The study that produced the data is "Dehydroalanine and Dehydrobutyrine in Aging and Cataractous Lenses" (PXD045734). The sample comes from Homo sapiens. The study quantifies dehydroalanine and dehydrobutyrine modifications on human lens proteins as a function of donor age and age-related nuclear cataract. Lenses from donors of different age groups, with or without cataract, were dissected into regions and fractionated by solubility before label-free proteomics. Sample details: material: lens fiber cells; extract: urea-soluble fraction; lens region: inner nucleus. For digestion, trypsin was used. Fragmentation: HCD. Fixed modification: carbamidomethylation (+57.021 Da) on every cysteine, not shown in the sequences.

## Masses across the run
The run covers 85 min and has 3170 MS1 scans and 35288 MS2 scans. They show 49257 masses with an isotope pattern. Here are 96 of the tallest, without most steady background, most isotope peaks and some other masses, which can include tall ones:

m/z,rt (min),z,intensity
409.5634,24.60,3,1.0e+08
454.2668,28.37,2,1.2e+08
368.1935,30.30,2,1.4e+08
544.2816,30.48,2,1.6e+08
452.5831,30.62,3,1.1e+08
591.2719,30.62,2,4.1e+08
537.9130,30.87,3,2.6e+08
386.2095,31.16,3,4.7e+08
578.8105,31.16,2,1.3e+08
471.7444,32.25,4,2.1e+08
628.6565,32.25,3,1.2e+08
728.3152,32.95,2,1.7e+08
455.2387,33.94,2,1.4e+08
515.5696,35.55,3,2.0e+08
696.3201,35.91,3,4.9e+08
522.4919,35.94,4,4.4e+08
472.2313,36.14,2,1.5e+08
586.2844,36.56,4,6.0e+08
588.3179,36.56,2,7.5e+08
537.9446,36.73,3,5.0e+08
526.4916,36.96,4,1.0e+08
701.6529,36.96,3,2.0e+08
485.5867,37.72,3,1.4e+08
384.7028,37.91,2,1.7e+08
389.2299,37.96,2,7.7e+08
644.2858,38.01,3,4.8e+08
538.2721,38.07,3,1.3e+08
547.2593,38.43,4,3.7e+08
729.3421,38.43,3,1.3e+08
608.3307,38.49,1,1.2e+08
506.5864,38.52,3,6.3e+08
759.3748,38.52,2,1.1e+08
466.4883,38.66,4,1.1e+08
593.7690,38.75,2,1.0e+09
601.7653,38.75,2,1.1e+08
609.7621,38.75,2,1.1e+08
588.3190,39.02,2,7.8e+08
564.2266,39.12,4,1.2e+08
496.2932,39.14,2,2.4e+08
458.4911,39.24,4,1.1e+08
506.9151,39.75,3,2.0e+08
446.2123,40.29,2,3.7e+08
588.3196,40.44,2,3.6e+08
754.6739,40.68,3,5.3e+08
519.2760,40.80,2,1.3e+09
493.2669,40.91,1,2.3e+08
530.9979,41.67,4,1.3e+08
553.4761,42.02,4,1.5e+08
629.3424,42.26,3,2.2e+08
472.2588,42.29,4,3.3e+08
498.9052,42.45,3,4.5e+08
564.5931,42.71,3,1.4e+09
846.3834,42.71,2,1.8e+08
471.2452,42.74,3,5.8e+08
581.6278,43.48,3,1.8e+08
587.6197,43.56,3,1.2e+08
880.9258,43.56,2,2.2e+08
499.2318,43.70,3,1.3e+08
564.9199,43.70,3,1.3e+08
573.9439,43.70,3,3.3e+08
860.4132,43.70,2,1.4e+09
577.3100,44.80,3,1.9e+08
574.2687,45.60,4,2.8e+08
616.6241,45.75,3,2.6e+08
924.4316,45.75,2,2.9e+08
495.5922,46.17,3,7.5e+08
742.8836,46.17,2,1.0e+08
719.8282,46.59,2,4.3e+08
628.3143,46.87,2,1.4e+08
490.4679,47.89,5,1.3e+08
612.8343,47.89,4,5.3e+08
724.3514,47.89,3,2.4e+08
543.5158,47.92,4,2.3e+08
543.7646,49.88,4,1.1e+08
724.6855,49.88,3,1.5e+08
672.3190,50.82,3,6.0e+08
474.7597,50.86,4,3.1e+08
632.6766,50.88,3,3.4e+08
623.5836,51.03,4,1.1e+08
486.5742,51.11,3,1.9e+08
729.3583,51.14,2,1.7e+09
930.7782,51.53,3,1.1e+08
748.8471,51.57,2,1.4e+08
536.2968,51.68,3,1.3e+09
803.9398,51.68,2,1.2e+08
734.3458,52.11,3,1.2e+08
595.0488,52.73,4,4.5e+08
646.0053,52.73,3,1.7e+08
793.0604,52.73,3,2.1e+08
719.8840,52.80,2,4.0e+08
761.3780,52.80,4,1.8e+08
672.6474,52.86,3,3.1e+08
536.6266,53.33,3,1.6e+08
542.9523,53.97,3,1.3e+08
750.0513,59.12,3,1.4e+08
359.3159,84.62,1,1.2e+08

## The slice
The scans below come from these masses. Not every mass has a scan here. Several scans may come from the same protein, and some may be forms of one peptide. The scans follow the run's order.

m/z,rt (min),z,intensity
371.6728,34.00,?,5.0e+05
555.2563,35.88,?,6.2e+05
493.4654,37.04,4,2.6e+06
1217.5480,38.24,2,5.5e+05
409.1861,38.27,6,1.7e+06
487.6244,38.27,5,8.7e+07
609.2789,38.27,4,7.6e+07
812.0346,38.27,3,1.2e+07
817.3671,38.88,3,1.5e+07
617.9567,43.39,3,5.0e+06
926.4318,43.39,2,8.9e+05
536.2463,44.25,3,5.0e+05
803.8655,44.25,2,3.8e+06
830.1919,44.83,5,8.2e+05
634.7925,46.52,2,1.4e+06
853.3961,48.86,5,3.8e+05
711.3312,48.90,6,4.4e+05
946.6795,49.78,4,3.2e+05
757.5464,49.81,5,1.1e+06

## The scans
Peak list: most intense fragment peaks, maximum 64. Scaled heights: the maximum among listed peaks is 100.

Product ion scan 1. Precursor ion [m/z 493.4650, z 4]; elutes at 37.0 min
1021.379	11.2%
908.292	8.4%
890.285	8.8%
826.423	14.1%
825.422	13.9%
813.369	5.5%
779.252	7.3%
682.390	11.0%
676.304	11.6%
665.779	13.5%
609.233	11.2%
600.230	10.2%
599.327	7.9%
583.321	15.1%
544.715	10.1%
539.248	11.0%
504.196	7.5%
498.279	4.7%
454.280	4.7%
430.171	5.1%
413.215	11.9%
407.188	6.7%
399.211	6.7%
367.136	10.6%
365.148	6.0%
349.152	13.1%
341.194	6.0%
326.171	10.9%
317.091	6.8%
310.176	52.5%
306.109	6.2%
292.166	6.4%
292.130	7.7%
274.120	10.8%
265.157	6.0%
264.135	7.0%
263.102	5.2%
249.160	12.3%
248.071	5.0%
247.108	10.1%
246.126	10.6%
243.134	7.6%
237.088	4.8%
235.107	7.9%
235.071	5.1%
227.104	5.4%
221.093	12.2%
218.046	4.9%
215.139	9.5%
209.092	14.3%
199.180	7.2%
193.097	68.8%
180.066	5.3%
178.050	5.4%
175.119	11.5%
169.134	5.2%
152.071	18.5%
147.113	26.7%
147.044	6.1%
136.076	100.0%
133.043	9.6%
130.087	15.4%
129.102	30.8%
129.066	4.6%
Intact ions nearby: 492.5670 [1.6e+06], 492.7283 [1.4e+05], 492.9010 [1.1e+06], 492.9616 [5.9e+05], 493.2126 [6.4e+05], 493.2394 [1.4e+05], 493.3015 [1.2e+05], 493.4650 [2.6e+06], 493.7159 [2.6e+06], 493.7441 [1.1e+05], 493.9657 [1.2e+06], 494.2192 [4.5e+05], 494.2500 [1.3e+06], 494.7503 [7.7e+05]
Ranking: unassigned

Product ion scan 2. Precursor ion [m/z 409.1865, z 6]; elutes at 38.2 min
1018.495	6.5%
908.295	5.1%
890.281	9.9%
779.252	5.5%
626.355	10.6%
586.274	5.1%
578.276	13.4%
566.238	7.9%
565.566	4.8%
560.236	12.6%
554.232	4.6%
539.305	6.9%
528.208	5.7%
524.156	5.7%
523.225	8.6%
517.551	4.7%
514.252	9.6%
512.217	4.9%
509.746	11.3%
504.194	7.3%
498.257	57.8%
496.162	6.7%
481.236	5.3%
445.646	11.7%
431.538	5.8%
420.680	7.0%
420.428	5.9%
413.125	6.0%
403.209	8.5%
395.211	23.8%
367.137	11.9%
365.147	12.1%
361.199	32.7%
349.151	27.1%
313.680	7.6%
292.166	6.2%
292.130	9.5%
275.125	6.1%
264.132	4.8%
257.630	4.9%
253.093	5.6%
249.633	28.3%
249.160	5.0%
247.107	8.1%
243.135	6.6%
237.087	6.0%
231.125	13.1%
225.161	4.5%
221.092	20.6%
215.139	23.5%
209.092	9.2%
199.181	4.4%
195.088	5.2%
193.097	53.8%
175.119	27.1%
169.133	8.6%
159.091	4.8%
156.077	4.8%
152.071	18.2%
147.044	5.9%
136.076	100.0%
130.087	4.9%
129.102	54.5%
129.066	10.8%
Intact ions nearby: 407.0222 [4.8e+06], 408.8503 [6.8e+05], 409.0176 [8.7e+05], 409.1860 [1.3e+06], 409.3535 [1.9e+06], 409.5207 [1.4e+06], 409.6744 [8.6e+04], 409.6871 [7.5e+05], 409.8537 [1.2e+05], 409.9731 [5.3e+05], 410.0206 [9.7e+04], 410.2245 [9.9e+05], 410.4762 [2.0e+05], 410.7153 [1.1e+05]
Ranking: unknown

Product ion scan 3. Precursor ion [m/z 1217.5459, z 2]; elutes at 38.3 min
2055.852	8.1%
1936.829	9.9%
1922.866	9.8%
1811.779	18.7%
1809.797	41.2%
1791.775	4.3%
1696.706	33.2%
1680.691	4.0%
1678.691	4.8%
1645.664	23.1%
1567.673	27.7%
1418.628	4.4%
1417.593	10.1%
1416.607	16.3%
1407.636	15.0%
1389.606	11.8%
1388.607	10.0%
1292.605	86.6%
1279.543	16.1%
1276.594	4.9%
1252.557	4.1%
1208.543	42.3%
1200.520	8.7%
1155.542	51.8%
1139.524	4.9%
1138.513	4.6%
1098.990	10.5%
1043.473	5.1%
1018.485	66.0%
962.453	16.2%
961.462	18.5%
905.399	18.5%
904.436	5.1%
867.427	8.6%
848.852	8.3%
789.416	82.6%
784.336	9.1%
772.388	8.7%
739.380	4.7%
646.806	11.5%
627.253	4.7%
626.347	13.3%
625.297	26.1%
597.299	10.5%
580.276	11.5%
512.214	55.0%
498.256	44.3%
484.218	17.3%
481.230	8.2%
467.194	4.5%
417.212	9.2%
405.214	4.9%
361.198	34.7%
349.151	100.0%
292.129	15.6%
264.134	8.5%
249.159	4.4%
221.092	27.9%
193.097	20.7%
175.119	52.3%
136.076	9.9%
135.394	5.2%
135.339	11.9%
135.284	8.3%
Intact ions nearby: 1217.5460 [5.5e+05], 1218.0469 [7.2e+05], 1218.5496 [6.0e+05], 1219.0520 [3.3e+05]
Ranking:
1. GYQYILECDHHGGDYKHWR (99%)
Peaks accounted for: 136.08 Y immonium; 175.12 y1; 193.10 a2; 221.09 b2; 264.13 int. YQ-CO; 292.13 int. YQ; 349.15 b3; 361.20 y2; 405.21 int. QYI; 481.23 y3-NH3; 484.22 a4; 498.26 y3; 512.21 b4; 625.30 b5; 626.35 y4; 646.81 y10(2+); 772.39 y5-NH3; 784.34 y12(2+); 789.42 y5; 848.85 y13(2+); 867.43 b7; 904.44 y6; 905.40 y14(2+); 961.46 y7; 1018.49 y8; 1043.47 y16(2+); 1098.99 y17-NH3(2+); 1138.51 y9-NH3; 1139.52 y9-NH3 M+1; 1155.54 y9; 1208.54 precursor-H2O(2+); 1279.54 b10; 1292.61 y10; 1388.61 a11; 1389.61 a11 M+1; 1407.64 y11; 1416.61 b11; 1567.67 y12; 1645.66 b14; 1678.69 y13-H2O; 1696.71 y13; 1791.78 y14-H2O; 1809.80 y14; 1922.87 y15; 1936.83 b16

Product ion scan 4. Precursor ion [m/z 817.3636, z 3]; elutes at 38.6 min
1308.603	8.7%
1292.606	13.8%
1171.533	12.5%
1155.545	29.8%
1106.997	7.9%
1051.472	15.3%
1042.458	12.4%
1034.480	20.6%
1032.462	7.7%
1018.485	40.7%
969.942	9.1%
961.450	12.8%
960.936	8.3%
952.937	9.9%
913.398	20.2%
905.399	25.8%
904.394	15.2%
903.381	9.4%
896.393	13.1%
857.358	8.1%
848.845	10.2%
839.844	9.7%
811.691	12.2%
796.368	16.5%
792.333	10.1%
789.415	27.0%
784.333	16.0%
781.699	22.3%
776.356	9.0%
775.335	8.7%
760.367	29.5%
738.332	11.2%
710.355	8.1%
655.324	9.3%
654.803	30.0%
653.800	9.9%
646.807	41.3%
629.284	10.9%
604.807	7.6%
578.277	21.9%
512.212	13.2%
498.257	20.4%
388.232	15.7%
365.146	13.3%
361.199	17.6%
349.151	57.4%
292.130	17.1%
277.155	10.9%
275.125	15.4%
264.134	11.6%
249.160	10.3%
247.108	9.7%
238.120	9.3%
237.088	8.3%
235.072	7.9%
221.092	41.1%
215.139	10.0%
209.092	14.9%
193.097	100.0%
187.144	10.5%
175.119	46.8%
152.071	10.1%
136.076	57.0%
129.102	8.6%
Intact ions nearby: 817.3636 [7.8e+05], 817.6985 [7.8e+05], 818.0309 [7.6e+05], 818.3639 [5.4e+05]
Against scan 3, the neutral mass is about 15.99 Da heavier. The peaks in common include scan 3's b3, b4, y1, y2, y3, y5, y8 and y9. Shifted by that mass, divided by the ion's charge: that scan's y10 to 1308.60, y10(2+) to 654.80, y12(2+) to 792.33, y14(2+) to 913.40, y16(2+) to 1051.47.
Ranking:
1. GYQYILECDH[Oxidation]HGGDYKHWR (55%)
Peaks accounted for: 136.08 Y immonium; 175.12 y1; 193.10 a2; 221.09 b2; 249.16 int. YI-CO; 264.13 int. YQ-CO; 277.16 int. YI; 292.13 int. YQ; 349.15 b3; 361.20 y2; 498.26 y3; 512.21 b4; 578.28 y9(2+); 654.80 y10(2+); 789.42 y5; 792.33 y12(2+); 811.69 precursor-NH3(3+); 904.39 y14-H2O(2+); 913.40 y14(2+); 960.94 y15-H2O(2+); 969.94 y15(2+); 1018.49 y8; 1042.46 y16-H2O(2+); 1051.47 y16(2+); 1155.55 y9; 1308.60 y10

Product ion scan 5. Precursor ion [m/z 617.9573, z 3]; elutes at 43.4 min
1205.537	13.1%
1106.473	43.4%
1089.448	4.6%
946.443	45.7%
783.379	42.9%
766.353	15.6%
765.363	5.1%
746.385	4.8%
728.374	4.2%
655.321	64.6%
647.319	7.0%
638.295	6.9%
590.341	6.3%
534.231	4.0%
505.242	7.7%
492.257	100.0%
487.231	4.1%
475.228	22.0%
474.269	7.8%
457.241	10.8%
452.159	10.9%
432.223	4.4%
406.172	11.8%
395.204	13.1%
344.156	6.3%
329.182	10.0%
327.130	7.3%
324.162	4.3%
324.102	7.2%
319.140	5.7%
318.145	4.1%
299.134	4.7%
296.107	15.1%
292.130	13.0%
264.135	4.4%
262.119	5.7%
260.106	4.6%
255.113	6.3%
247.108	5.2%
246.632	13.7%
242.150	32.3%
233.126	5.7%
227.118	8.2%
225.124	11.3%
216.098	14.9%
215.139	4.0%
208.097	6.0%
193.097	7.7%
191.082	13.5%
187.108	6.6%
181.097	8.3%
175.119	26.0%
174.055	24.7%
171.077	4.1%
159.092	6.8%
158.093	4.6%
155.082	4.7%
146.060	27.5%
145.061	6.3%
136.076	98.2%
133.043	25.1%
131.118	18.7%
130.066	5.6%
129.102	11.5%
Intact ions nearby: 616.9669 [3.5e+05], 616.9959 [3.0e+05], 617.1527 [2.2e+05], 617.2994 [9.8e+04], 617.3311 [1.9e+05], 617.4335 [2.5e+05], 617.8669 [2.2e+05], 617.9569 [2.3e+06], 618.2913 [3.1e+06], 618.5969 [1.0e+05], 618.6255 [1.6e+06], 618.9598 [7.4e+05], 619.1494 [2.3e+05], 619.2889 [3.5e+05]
Ranking:
1. IQSGAW[Trp->Kynurenin]VCYQYPGYR (90%)
Peaks accounted for: 133.04 C(cam) immonium; 136.08 Y immonium; 145.06 int. SG; 155.08 int. PG; 158.09 y1-NH3; 159.09 W immonium; 175.12 y1; 216.10 int. QS; 225.12 b2-NH3; 242.15 b2; 246.63 y4(2+); 260.11 int. VC; 262.12 int. AW[Trp->Kynurenin]; 264.14 int. YQ-CO; 292.13 int. YQ; 296.11 int. CY-CO; 318.15 int. YPG; 319.14 int. GAW[Trp->Kynurenin]; 324.10 int. CY; 329.18 b3; 344.16 int. QSGA; 395.20 y3; 406.17 int. SGAW[Trp->Kynurenin]; 452.16 int. CYQ; 457.24 b5; 475.23 y4-NH3; 492.26 y4; 638.30 y5-NH3; 647.32 b6; 655.32 y5; 728.37 b7-H2O; 746.39 b7; 766.35 y6-NH3; 783.38 y6; 946.44 y7; 1089.45 y8-NH3; 1106.47 y8; 1205.54 y9

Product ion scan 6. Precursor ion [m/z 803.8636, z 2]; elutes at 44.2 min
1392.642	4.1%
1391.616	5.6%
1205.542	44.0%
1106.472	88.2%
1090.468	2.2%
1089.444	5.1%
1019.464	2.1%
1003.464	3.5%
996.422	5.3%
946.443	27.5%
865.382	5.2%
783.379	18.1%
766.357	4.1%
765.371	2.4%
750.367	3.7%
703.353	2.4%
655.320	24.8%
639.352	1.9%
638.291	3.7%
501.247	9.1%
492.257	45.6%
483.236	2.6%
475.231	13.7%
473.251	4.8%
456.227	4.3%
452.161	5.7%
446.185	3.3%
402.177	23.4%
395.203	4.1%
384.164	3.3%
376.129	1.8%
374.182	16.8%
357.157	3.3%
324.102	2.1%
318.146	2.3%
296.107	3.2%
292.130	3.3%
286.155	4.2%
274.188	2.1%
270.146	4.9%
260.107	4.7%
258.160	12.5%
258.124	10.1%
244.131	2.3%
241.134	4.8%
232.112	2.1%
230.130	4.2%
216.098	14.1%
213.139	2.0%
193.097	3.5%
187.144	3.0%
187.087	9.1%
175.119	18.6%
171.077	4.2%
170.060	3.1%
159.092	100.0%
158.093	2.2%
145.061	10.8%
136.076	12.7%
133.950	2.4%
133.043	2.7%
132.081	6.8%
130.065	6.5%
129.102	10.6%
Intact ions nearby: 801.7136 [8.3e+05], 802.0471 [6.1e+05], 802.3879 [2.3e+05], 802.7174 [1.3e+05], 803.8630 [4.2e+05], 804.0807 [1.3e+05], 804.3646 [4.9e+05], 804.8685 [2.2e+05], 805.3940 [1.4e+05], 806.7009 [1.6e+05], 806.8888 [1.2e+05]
Relative to scan 5, this peptide measures about 245.14 Da lighter. The peaks in common include that scan's y1, y3, y4, y5, y6, y7, y8 and y9. Moved by the same mass: that scan's b6 to 402.18 (b4 here), b7 to 501.25 (b5 here).
Ranking:
1. SGAWVCYQYPGYR (99%)
Peaks accounted for: 133.04 C(cam) immonium; 136.08 Y immonium; 145.06 b2; 158.09 y1-NH3; 159.09 W immonium; 175.12 y1; 216.10 b3; 230.13 int. AW-CO; 232.11 int. VC-CO; 258.12 int. AW; 258.16 int. WV-CO; 260.11 int. VC; 286.16 int. WV; 292.13 int. YQ; 296.11 int. CY-CO; 318.15 int. YPG; 324.10 int. CY; 374.18 a4; 384.16 b4-H2O; 395.20 y3; 402.18 b4; 446.19 int. WVC; 452.16 int. CYQ; 473.25 a5; 475.23 y4-NH3; 483.24 b5-H2O; 492.26 y4; 501.25 b5; 638.29 y5-NH3; 655.32 y5; 766.36 y6-NH3; 783.38 y6; 946.44 y7; 1089.44 y8-NH3; 1106.47 y8; 1205.54 y9; 1391.62 y10

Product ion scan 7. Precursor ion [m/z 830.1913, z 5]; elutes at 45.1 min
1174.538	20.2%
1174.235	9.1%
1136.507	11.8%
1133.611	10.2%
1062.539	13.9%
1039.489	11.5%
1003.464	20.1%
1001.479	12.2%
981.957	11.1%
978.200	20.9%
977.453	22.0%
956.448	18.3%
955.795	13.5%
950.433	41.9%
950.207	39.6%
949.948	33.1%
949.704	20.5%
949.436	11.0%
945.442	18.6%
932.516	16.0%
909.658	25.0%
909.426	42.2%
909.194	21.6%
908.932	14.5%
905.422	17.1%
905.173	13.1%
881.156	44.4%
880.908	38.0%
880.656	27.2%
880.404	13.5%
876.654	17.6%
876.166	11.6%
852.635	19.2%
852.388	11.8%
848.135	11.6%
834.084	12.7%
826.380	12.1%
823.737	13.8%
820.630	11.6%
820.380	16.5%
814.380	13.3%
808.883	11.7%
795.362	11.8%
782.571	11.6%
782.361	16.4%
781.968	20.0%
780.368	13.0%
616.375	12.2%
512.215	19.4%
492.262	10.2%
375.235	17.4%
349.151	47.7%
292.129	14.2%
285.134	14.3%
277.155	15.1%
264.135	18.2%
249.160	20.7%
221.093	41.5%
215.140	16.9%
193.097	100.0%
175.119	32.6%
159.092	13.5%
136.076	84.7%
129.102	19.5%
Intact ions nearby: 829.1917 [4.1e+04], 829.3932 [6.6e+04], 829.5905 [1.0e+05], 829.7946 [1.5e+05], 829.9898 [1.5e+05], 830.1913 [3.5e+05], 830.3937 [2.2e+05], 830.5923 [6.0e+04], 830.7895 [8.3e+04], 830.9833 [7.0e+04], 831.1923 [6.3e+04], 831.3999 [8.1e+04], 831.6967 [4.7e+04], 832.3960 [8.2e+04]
Ranking:
1. GYQYILECDHHGGDYKHW[Trp->Kynurenin]REWGSHAQTSQIQSIR (15%)
2. GYQYILECDHHGGDYKHWREW[Trp->Kynurenin]GSHAQTSQIQSIR (15%)
Too few site-determining ions to place the modification firmly.
Peaks accounted for (first sequence): 136.08 Y immonium; 159.09 W immonium; 175.12 y1; 193.10 a2; 221.09 b2; 349.15 b3; 375.24 y3; 512.22 b4; 616.38 y5; 932.52 y8

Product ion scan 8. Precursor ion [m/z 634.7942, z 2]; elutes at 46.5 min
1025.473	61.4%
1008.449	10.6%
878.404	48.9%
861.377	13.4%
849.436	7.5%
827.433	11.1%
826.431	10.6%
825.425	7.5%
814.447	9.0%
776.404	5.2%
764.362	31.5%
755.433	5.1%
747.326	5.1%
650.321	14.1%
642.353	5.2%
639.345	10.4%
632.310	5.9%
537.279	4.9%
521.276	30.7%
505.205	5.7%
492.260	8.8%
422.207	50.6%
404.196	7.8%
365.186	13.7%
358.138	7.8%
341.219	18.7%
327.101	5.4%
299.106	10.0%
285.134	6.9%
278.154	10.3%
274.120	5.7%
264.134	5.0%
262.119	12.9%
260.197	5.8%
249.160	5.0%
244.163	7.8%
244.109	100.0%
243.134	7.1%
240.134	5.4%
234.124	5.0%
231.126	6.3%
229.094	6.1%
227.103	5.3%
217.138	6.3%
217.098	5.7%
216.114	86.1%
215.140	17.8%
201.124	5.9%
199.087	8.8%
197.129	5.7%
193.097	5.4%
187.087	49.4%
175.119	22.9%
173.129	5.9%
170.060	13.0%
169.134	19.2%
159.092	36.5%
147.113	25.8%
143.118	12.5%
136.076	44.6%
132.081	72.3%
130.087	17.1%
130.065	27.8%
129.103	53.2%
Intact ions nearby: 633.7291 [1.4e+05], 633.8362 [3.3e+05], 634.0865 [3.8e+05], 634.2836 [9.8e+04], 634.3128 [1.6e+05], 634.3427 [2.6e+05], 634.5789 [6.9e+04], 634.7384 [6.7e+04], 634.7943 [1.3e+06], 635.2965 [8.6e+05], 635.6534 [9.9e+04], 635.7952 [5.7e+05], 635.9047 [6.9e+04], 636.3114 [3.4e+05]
Ranking:
1. GWFNNEVGSMK (99%)
Peaks accounted for: 129.10 y1-H2O; 130.09 y1-NH3; 147.11 y1; 159.09 W immonium; 216.11 a2; 229.09 int. NN; 234.12 int. FN-CO; 244.11 b2; 262.12 int. FN; 278.15 y2; 358.14 int. NNE; 365.19 y3; 404.20 y4-H2O; 422.21 y4; 505.21 int. FNNE; 521.28 y5; 632.31 y6-H2O; 650.32 y6; 764.36 y7; 861.38 y8-NH3; 878.40 y8; 1008.45 y9-NH3; 1025.47 y9

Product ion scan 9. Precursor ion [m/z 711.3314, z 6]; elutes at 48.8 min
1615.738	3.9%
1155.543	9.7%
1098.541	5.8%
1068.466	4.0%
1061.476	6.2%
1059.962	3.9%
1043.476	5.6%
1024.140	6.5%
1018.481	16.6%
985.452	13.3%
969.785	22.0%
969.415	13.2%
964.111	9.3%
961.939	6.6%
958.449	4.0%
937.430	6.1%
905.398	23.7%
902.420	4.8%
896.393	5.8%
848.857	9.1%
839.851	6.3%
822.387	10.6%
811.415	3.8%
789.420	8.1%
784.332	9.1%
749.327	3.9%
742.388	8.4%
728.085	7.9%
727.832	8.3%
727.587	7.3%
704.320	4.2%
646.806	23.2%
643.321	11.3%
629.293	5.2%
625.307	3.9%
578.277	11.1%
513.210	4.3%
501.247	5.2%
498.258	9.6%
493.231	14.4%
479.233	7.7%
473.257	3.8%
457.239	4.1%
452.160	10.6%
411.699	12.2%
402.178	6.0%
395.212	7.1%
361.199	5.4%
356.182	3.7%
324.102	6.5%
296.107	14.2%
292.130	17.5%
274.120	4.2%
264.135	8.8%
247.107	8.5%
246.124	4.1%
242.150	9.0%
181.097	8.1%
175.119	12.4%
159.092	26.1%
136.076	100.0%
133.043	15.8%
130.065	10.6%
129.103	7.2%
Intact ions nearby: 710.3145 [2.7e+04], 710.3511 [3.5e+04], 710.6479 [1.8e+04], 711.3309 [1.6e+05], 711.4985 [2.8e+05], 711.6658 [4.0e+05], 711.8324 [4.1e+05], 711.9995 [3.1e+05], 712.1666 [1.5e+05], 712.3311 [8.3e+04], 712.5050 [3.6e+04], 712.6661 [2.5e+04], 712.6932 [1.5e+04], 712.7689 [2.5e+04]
Against scan 3, this peptide measures about 1828.87 Da heavier. Recurring here: that scan's y5, y8, y9, y10(2+), y12(2+), y13(2+), y14(2+) and y16(2+).
Ranking:
1. IQSGAWVCYQYPGYRGYQYILECDHHGGDYKHWR (99%)
Peaks accounted for: 133.04 C(cam) immonium; 136.08 Y immonium; 159.09 W immonium; 175.12 y1; 242.15 b2; 264.14 int. YQ-CO; 292.13 int. YQ; 296.11 int. CY-CO; 324.10 int. CY; 361.20 y2; 395.21 y5(2+); 402.18 int. SGAW; 452.16 int. CYQ; 457.24 b5; 498.26 y3; 578.28 y9(2+); 625.31 b6-H2O; 643.32 b6; 646.81 y10(2+); 704.32 y11(2+); 742.39 b7; 784.33 y12(2+); 789.42 y5; 839.85 y13-H2O(2+); 848.86 y13(2+); 896.39 y14-H2O(2+); 902.42 b8; 905.40 y14(2+); 937.43 y22(3+); 961.94 y15(2+); 969.79 y23(3+); 1018.48 y8; 1024.14 y24(3+); 1043.48 y16(2+); 1155.54 y9

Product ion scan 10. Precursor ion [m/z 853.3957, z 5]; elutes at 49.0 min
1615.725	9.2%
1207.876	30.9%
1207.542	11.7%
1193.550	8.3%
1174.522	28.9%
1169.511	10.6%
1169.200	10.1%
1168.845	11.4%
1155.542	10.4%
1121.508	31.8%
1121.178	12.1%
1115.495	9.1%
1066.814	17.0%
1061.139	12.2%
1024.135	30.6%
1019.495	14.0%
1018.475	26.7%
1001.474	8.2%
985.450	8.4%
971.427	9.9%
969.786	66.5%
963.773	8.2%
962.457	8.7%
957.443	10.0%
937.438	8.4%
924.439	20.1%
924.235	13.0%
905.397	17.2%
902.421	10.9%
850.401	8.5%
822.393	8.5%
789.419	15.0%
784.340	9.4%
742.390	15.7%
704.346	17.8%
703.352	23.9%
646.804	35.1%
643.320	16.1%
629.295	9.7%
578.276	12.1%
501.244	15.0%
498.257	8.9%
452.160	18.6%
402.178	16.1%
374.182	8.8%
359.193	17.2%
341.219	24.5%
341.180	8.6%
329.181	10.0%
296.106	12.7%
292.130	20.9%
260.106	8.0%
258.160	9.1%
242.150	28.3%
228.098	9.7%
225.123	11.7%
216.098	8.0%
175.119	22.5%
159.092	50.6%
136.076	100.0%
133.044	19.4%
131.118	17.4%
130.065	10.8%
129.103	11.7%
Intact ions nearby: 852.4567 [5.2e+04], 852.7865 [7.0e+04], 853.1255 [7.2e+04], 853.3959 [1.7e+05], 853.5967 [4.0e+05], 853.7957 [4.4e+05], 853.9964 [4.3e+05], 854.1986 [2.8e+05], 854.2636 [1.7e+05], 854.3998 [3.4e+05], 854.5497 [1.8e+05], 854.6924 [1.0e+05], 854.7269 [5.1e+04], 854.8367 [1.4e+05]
The same neutral mass as scan 9, at another charge and at about the same time. The peaks in common include scan 9's y9, y9(2+), y10(2+), y12(2+), y14(2+), y22(3+), y23(3+) and y24(3+).
Ranking:
1. IQSGAWVCYQYPGYRGYQYILECDHHGGDYKHWR (99%)
Peaks accounted for: 133.04 C(cam) immonium; 136.08 Y immonium; 159.09 W immonium; 175.12 y1; 216.10 int. QS; 225.12 b2-NH3; 242.15 b2; 260.11 int. VC; 292.13 int. YQ; 329.18 b3; 402.18 int. SGAW; 452.16 int. CYQ; 498.26 y3; 578.28 y9(2+); 643.32 b6; 646.80 y10(2+); 742.39 b7; 784.34 y12(2+); 789.42 y5; 902.42 b8; 905.40 y14(2+); 937.44 y22(3+); 969.79 y23(3+); 1001.47 y8-NH3; 1018.48 y8; 1024.14 y24(3+); 1066.81 y25(3+); 1121.18 y26(3+); 1121.51 y26(3+) M+1; 1155.54 y9; 1174.52 y27(3+); 1193.55 b10; 1207.54 y28(3+); 1207.88 y28(3+) M+1

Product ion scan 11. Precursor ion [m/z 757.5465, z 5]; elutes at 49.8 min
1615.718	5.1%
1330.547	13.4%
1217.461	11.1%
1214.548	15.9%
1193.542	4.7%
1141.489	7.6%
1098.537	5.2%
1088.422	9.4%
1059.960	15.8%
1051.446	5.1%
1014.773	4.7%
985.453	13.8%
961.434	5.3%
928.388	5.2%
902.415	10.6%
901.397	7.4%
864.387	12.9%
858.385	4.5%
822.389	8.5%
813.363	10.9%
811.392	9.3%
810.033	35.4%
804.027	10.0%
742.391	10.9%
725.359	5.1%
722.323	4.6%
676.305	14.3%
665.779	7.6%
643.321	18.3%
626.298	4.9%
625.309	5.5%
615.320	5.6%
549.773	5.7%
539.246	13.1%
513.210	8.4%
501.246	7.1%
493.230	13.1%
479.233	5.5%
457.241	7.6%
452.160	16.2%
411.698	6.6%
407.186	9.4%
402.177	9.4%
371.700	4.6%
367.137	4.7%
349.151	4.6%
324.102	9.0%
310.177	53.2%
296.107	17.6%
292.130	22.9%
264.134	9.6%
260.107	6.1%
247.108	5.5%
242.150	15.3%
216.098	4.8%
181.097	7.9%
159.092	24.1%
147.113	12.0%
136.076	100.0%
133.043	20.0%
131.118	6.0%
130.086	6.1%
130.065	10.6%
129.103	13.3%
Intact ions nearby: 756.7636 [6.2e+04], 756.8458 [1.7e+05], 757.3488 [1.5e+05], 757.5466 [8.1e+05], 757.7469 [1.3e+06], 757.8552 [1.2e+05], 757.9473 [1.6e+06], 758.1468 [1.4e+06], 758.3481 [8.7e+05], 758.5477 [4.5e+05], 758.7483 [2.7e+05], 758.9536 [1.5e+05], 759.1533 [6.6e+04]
Compared with scan 10, the neutral mass is about 479.25 Da lighter. Shared peaks include scan 10's b2, b6, b7, b8 and b10. Shifted by that mass, divided by the ion's charge: that scan's y5 to 310.18 (y2 here), y9 to 676.31 (y6 here), y10(2+) to 407.19 (y7(2+) here), y14(2+) to 665.78 (y11(2+) here), y23(3+) to 810.03 (y20(3+) here).
Ranking:
1. IQSGAWVCYQYPGYRGYQYILECDHHGGDYK (99%)
Peaks accounted for: 129.10 y1-H2O; 130.09 y1-NH3; 133.04 C(cam) immonium; 136.08 Y immonium; 147.11 y1; 159.09 W immonium; 216.10 int. QS; 242.15 b2; 260.11 int. VC; 264.13 int. YQ-CO; 292.13 int. YQ; 296.11 int. CY-CO; 310.18 y2; 324.10 int. CY; 349.15 int. GYQ; 367.14 int. HGGD; 402.18 int. SGAW; 407.19 y7(2+); 452.16 int. CYQ; 457.24 b5; 539.25 y5; 625.31 b6-H2O; 626.30 b6-NH3; 643.32 b6; 665.78 y11(2+); 676.31 y6; 722.32 y12(2+); 725.36 b7-NH3; 742.39 b7; 810.03 y20(3+); 813.36 y7; 864.39 y21(3+); 902.42 b8; 928.39 y8; 961.43 y23(3+); 1014.77 y24(3+); 1088.42 y9; 1193.54 b10; 1214.55 y20(2+); 1217.46 y10; 1330.55 y11

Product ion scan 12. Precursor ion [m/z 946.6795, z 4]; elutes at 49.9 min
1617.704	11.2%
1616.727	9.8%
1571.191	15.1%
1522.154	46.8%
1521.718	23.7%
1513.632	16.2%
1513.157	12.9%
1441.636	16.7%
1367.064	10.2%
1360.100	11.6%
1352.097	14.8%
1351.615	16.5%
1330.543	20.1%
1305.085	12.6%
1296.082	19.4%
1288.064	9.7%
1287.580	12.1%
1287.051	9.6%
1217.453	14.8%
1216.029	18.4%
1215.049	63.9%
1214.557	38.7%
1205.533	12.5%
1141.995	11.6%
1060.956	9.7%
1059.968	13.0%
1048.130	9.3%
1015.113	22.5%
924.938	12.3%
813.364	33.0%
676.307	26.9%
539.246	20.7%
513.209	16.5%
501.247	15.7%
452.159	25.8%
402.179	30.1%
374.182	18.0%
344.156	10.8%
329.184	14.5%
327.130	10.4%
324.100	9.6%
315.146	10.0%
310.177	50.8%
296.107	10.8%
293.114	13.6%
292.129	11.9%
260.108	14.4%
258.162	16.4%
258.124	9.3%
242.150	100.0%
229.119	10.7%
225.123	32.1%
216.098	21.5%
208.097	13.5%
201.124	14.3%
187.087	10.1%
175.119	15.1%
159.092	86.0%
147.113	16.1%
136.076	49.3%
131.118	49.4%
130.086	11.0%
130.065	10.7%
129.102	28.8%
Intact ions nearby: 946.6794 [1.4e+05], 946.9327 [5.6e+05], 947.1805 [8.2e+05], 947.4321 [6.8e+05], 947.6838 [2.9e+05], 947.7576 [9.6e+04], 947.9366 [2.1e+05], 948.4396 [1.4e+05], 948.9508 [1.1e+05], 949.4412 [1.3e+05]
Same neutral mass as scan 11, in a different charge state and at about the same time. Shared peaks include scan 11's y1, y2, y5, y6, y7, y10, y11 and y20(2+).
Ranking:
1. IQSGAWVCYQYPGYRGYQYILECDHHGGDYK (90%)
Peaks accounted for: 129.10 y1-H2O; 130.09 y1-NH3; 136.08 Y immonium; 147.11 y1; 159.09 W immonium; 216.10 int. QS; 225.12 b2-NH3; 242.15 b2; 258.12 int. AW; 260.11 int. VC; 292.13 int. YQ; 296.11 int. CY-CO; 310.18 y2; 315.15 int. GAW; 324.10 int. CY; 329.18 b3; 344.16 int. QSGA; 402.18 int. SGAW; 452.16 int. CYQ; 539.25 y5; 676.31 y6; 813.36 y7; 1205.53 y20-H2O(2+); 1214.56 y20(2+); 1215.05 y20(2+) M+1; 1217.45 y10; 1287.05 y21-H2O(2+); 1287.58 y21-NH3(2+); 1296.08 y21(2+); 1330.54 y11; 1360.10 y22(2+); 1441.64 y23(2+); 1513.16 y24-NH3(2+); 1571.19 y25(2+)

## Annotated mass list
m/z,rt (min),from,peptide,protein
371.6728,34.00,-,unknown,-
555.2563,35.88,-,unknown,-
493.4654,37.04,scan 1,unknown,-
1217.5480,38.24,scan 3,GYQYILECDHHGGDYKHWR,CRYBA1
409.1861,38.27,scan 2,unknown,-
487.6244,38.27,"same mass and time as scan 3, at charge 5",GYQYILECDHHGGDYKHWR,CRYBA1
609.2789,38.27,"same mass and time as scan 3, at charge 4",GYQYILECDHHGGDYKHWR,CRYBA1
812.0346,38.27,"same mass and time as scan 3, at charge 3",GYQYILECDHHGGDYKHWR,CRYBA1
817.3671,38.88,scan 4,GYQYILECDH[Oxidation]HGGDYKHWR (uncertain),"CRYBA1, if the peptide is right"
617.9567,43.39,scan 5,IQSGAW[Trp->Kynurenin]VCYQYPGYR,CRYBA1
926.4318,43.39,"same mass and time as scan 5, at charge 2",IQSGAW[Trp->Kynurenin]VCYQYPGYR,CRYBA1
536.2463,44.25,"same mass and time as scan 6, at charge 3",SGAWVCYQYPGYR,CRYBA1
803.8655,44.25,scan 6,SGAWVCYQYPGYR,CRYBA1
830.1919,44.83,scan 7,GYQYILECDHHGGDYKHW[Trp->Kynurenin]REWGSHAQTSQIQSIR (only a guess),"CRYBA1, if the peptide is right"
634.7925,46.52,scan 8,GWFNNEVGSMK,CRYBA1
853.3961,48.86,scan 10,IQSGAWVCYQYPGYRGYQYILECDHHGGDYKHWR,CRYBA1
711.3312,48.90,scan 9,IQSGAWVCYQYPGYRGYQYILECDHHGGDYKHWR,CRYBA1
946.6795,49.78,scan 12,IQSGAWVCYQYPGYRGYQYILECDHHGGDYK,CRYBA1
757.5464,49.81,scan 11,IQSGAWVCYQYPGYRGYQYILECDHHGGDYK,CRYBA1

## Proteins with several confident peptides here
- Scans 3, 5, 6, 8, 9, 10, 11 and 12: 6 peptides of Beta-crystallin A3 (CRYBA1, P05813). These scans cover residues 152-196 of its 215 residues. Scans 4 and 7 may belong here too.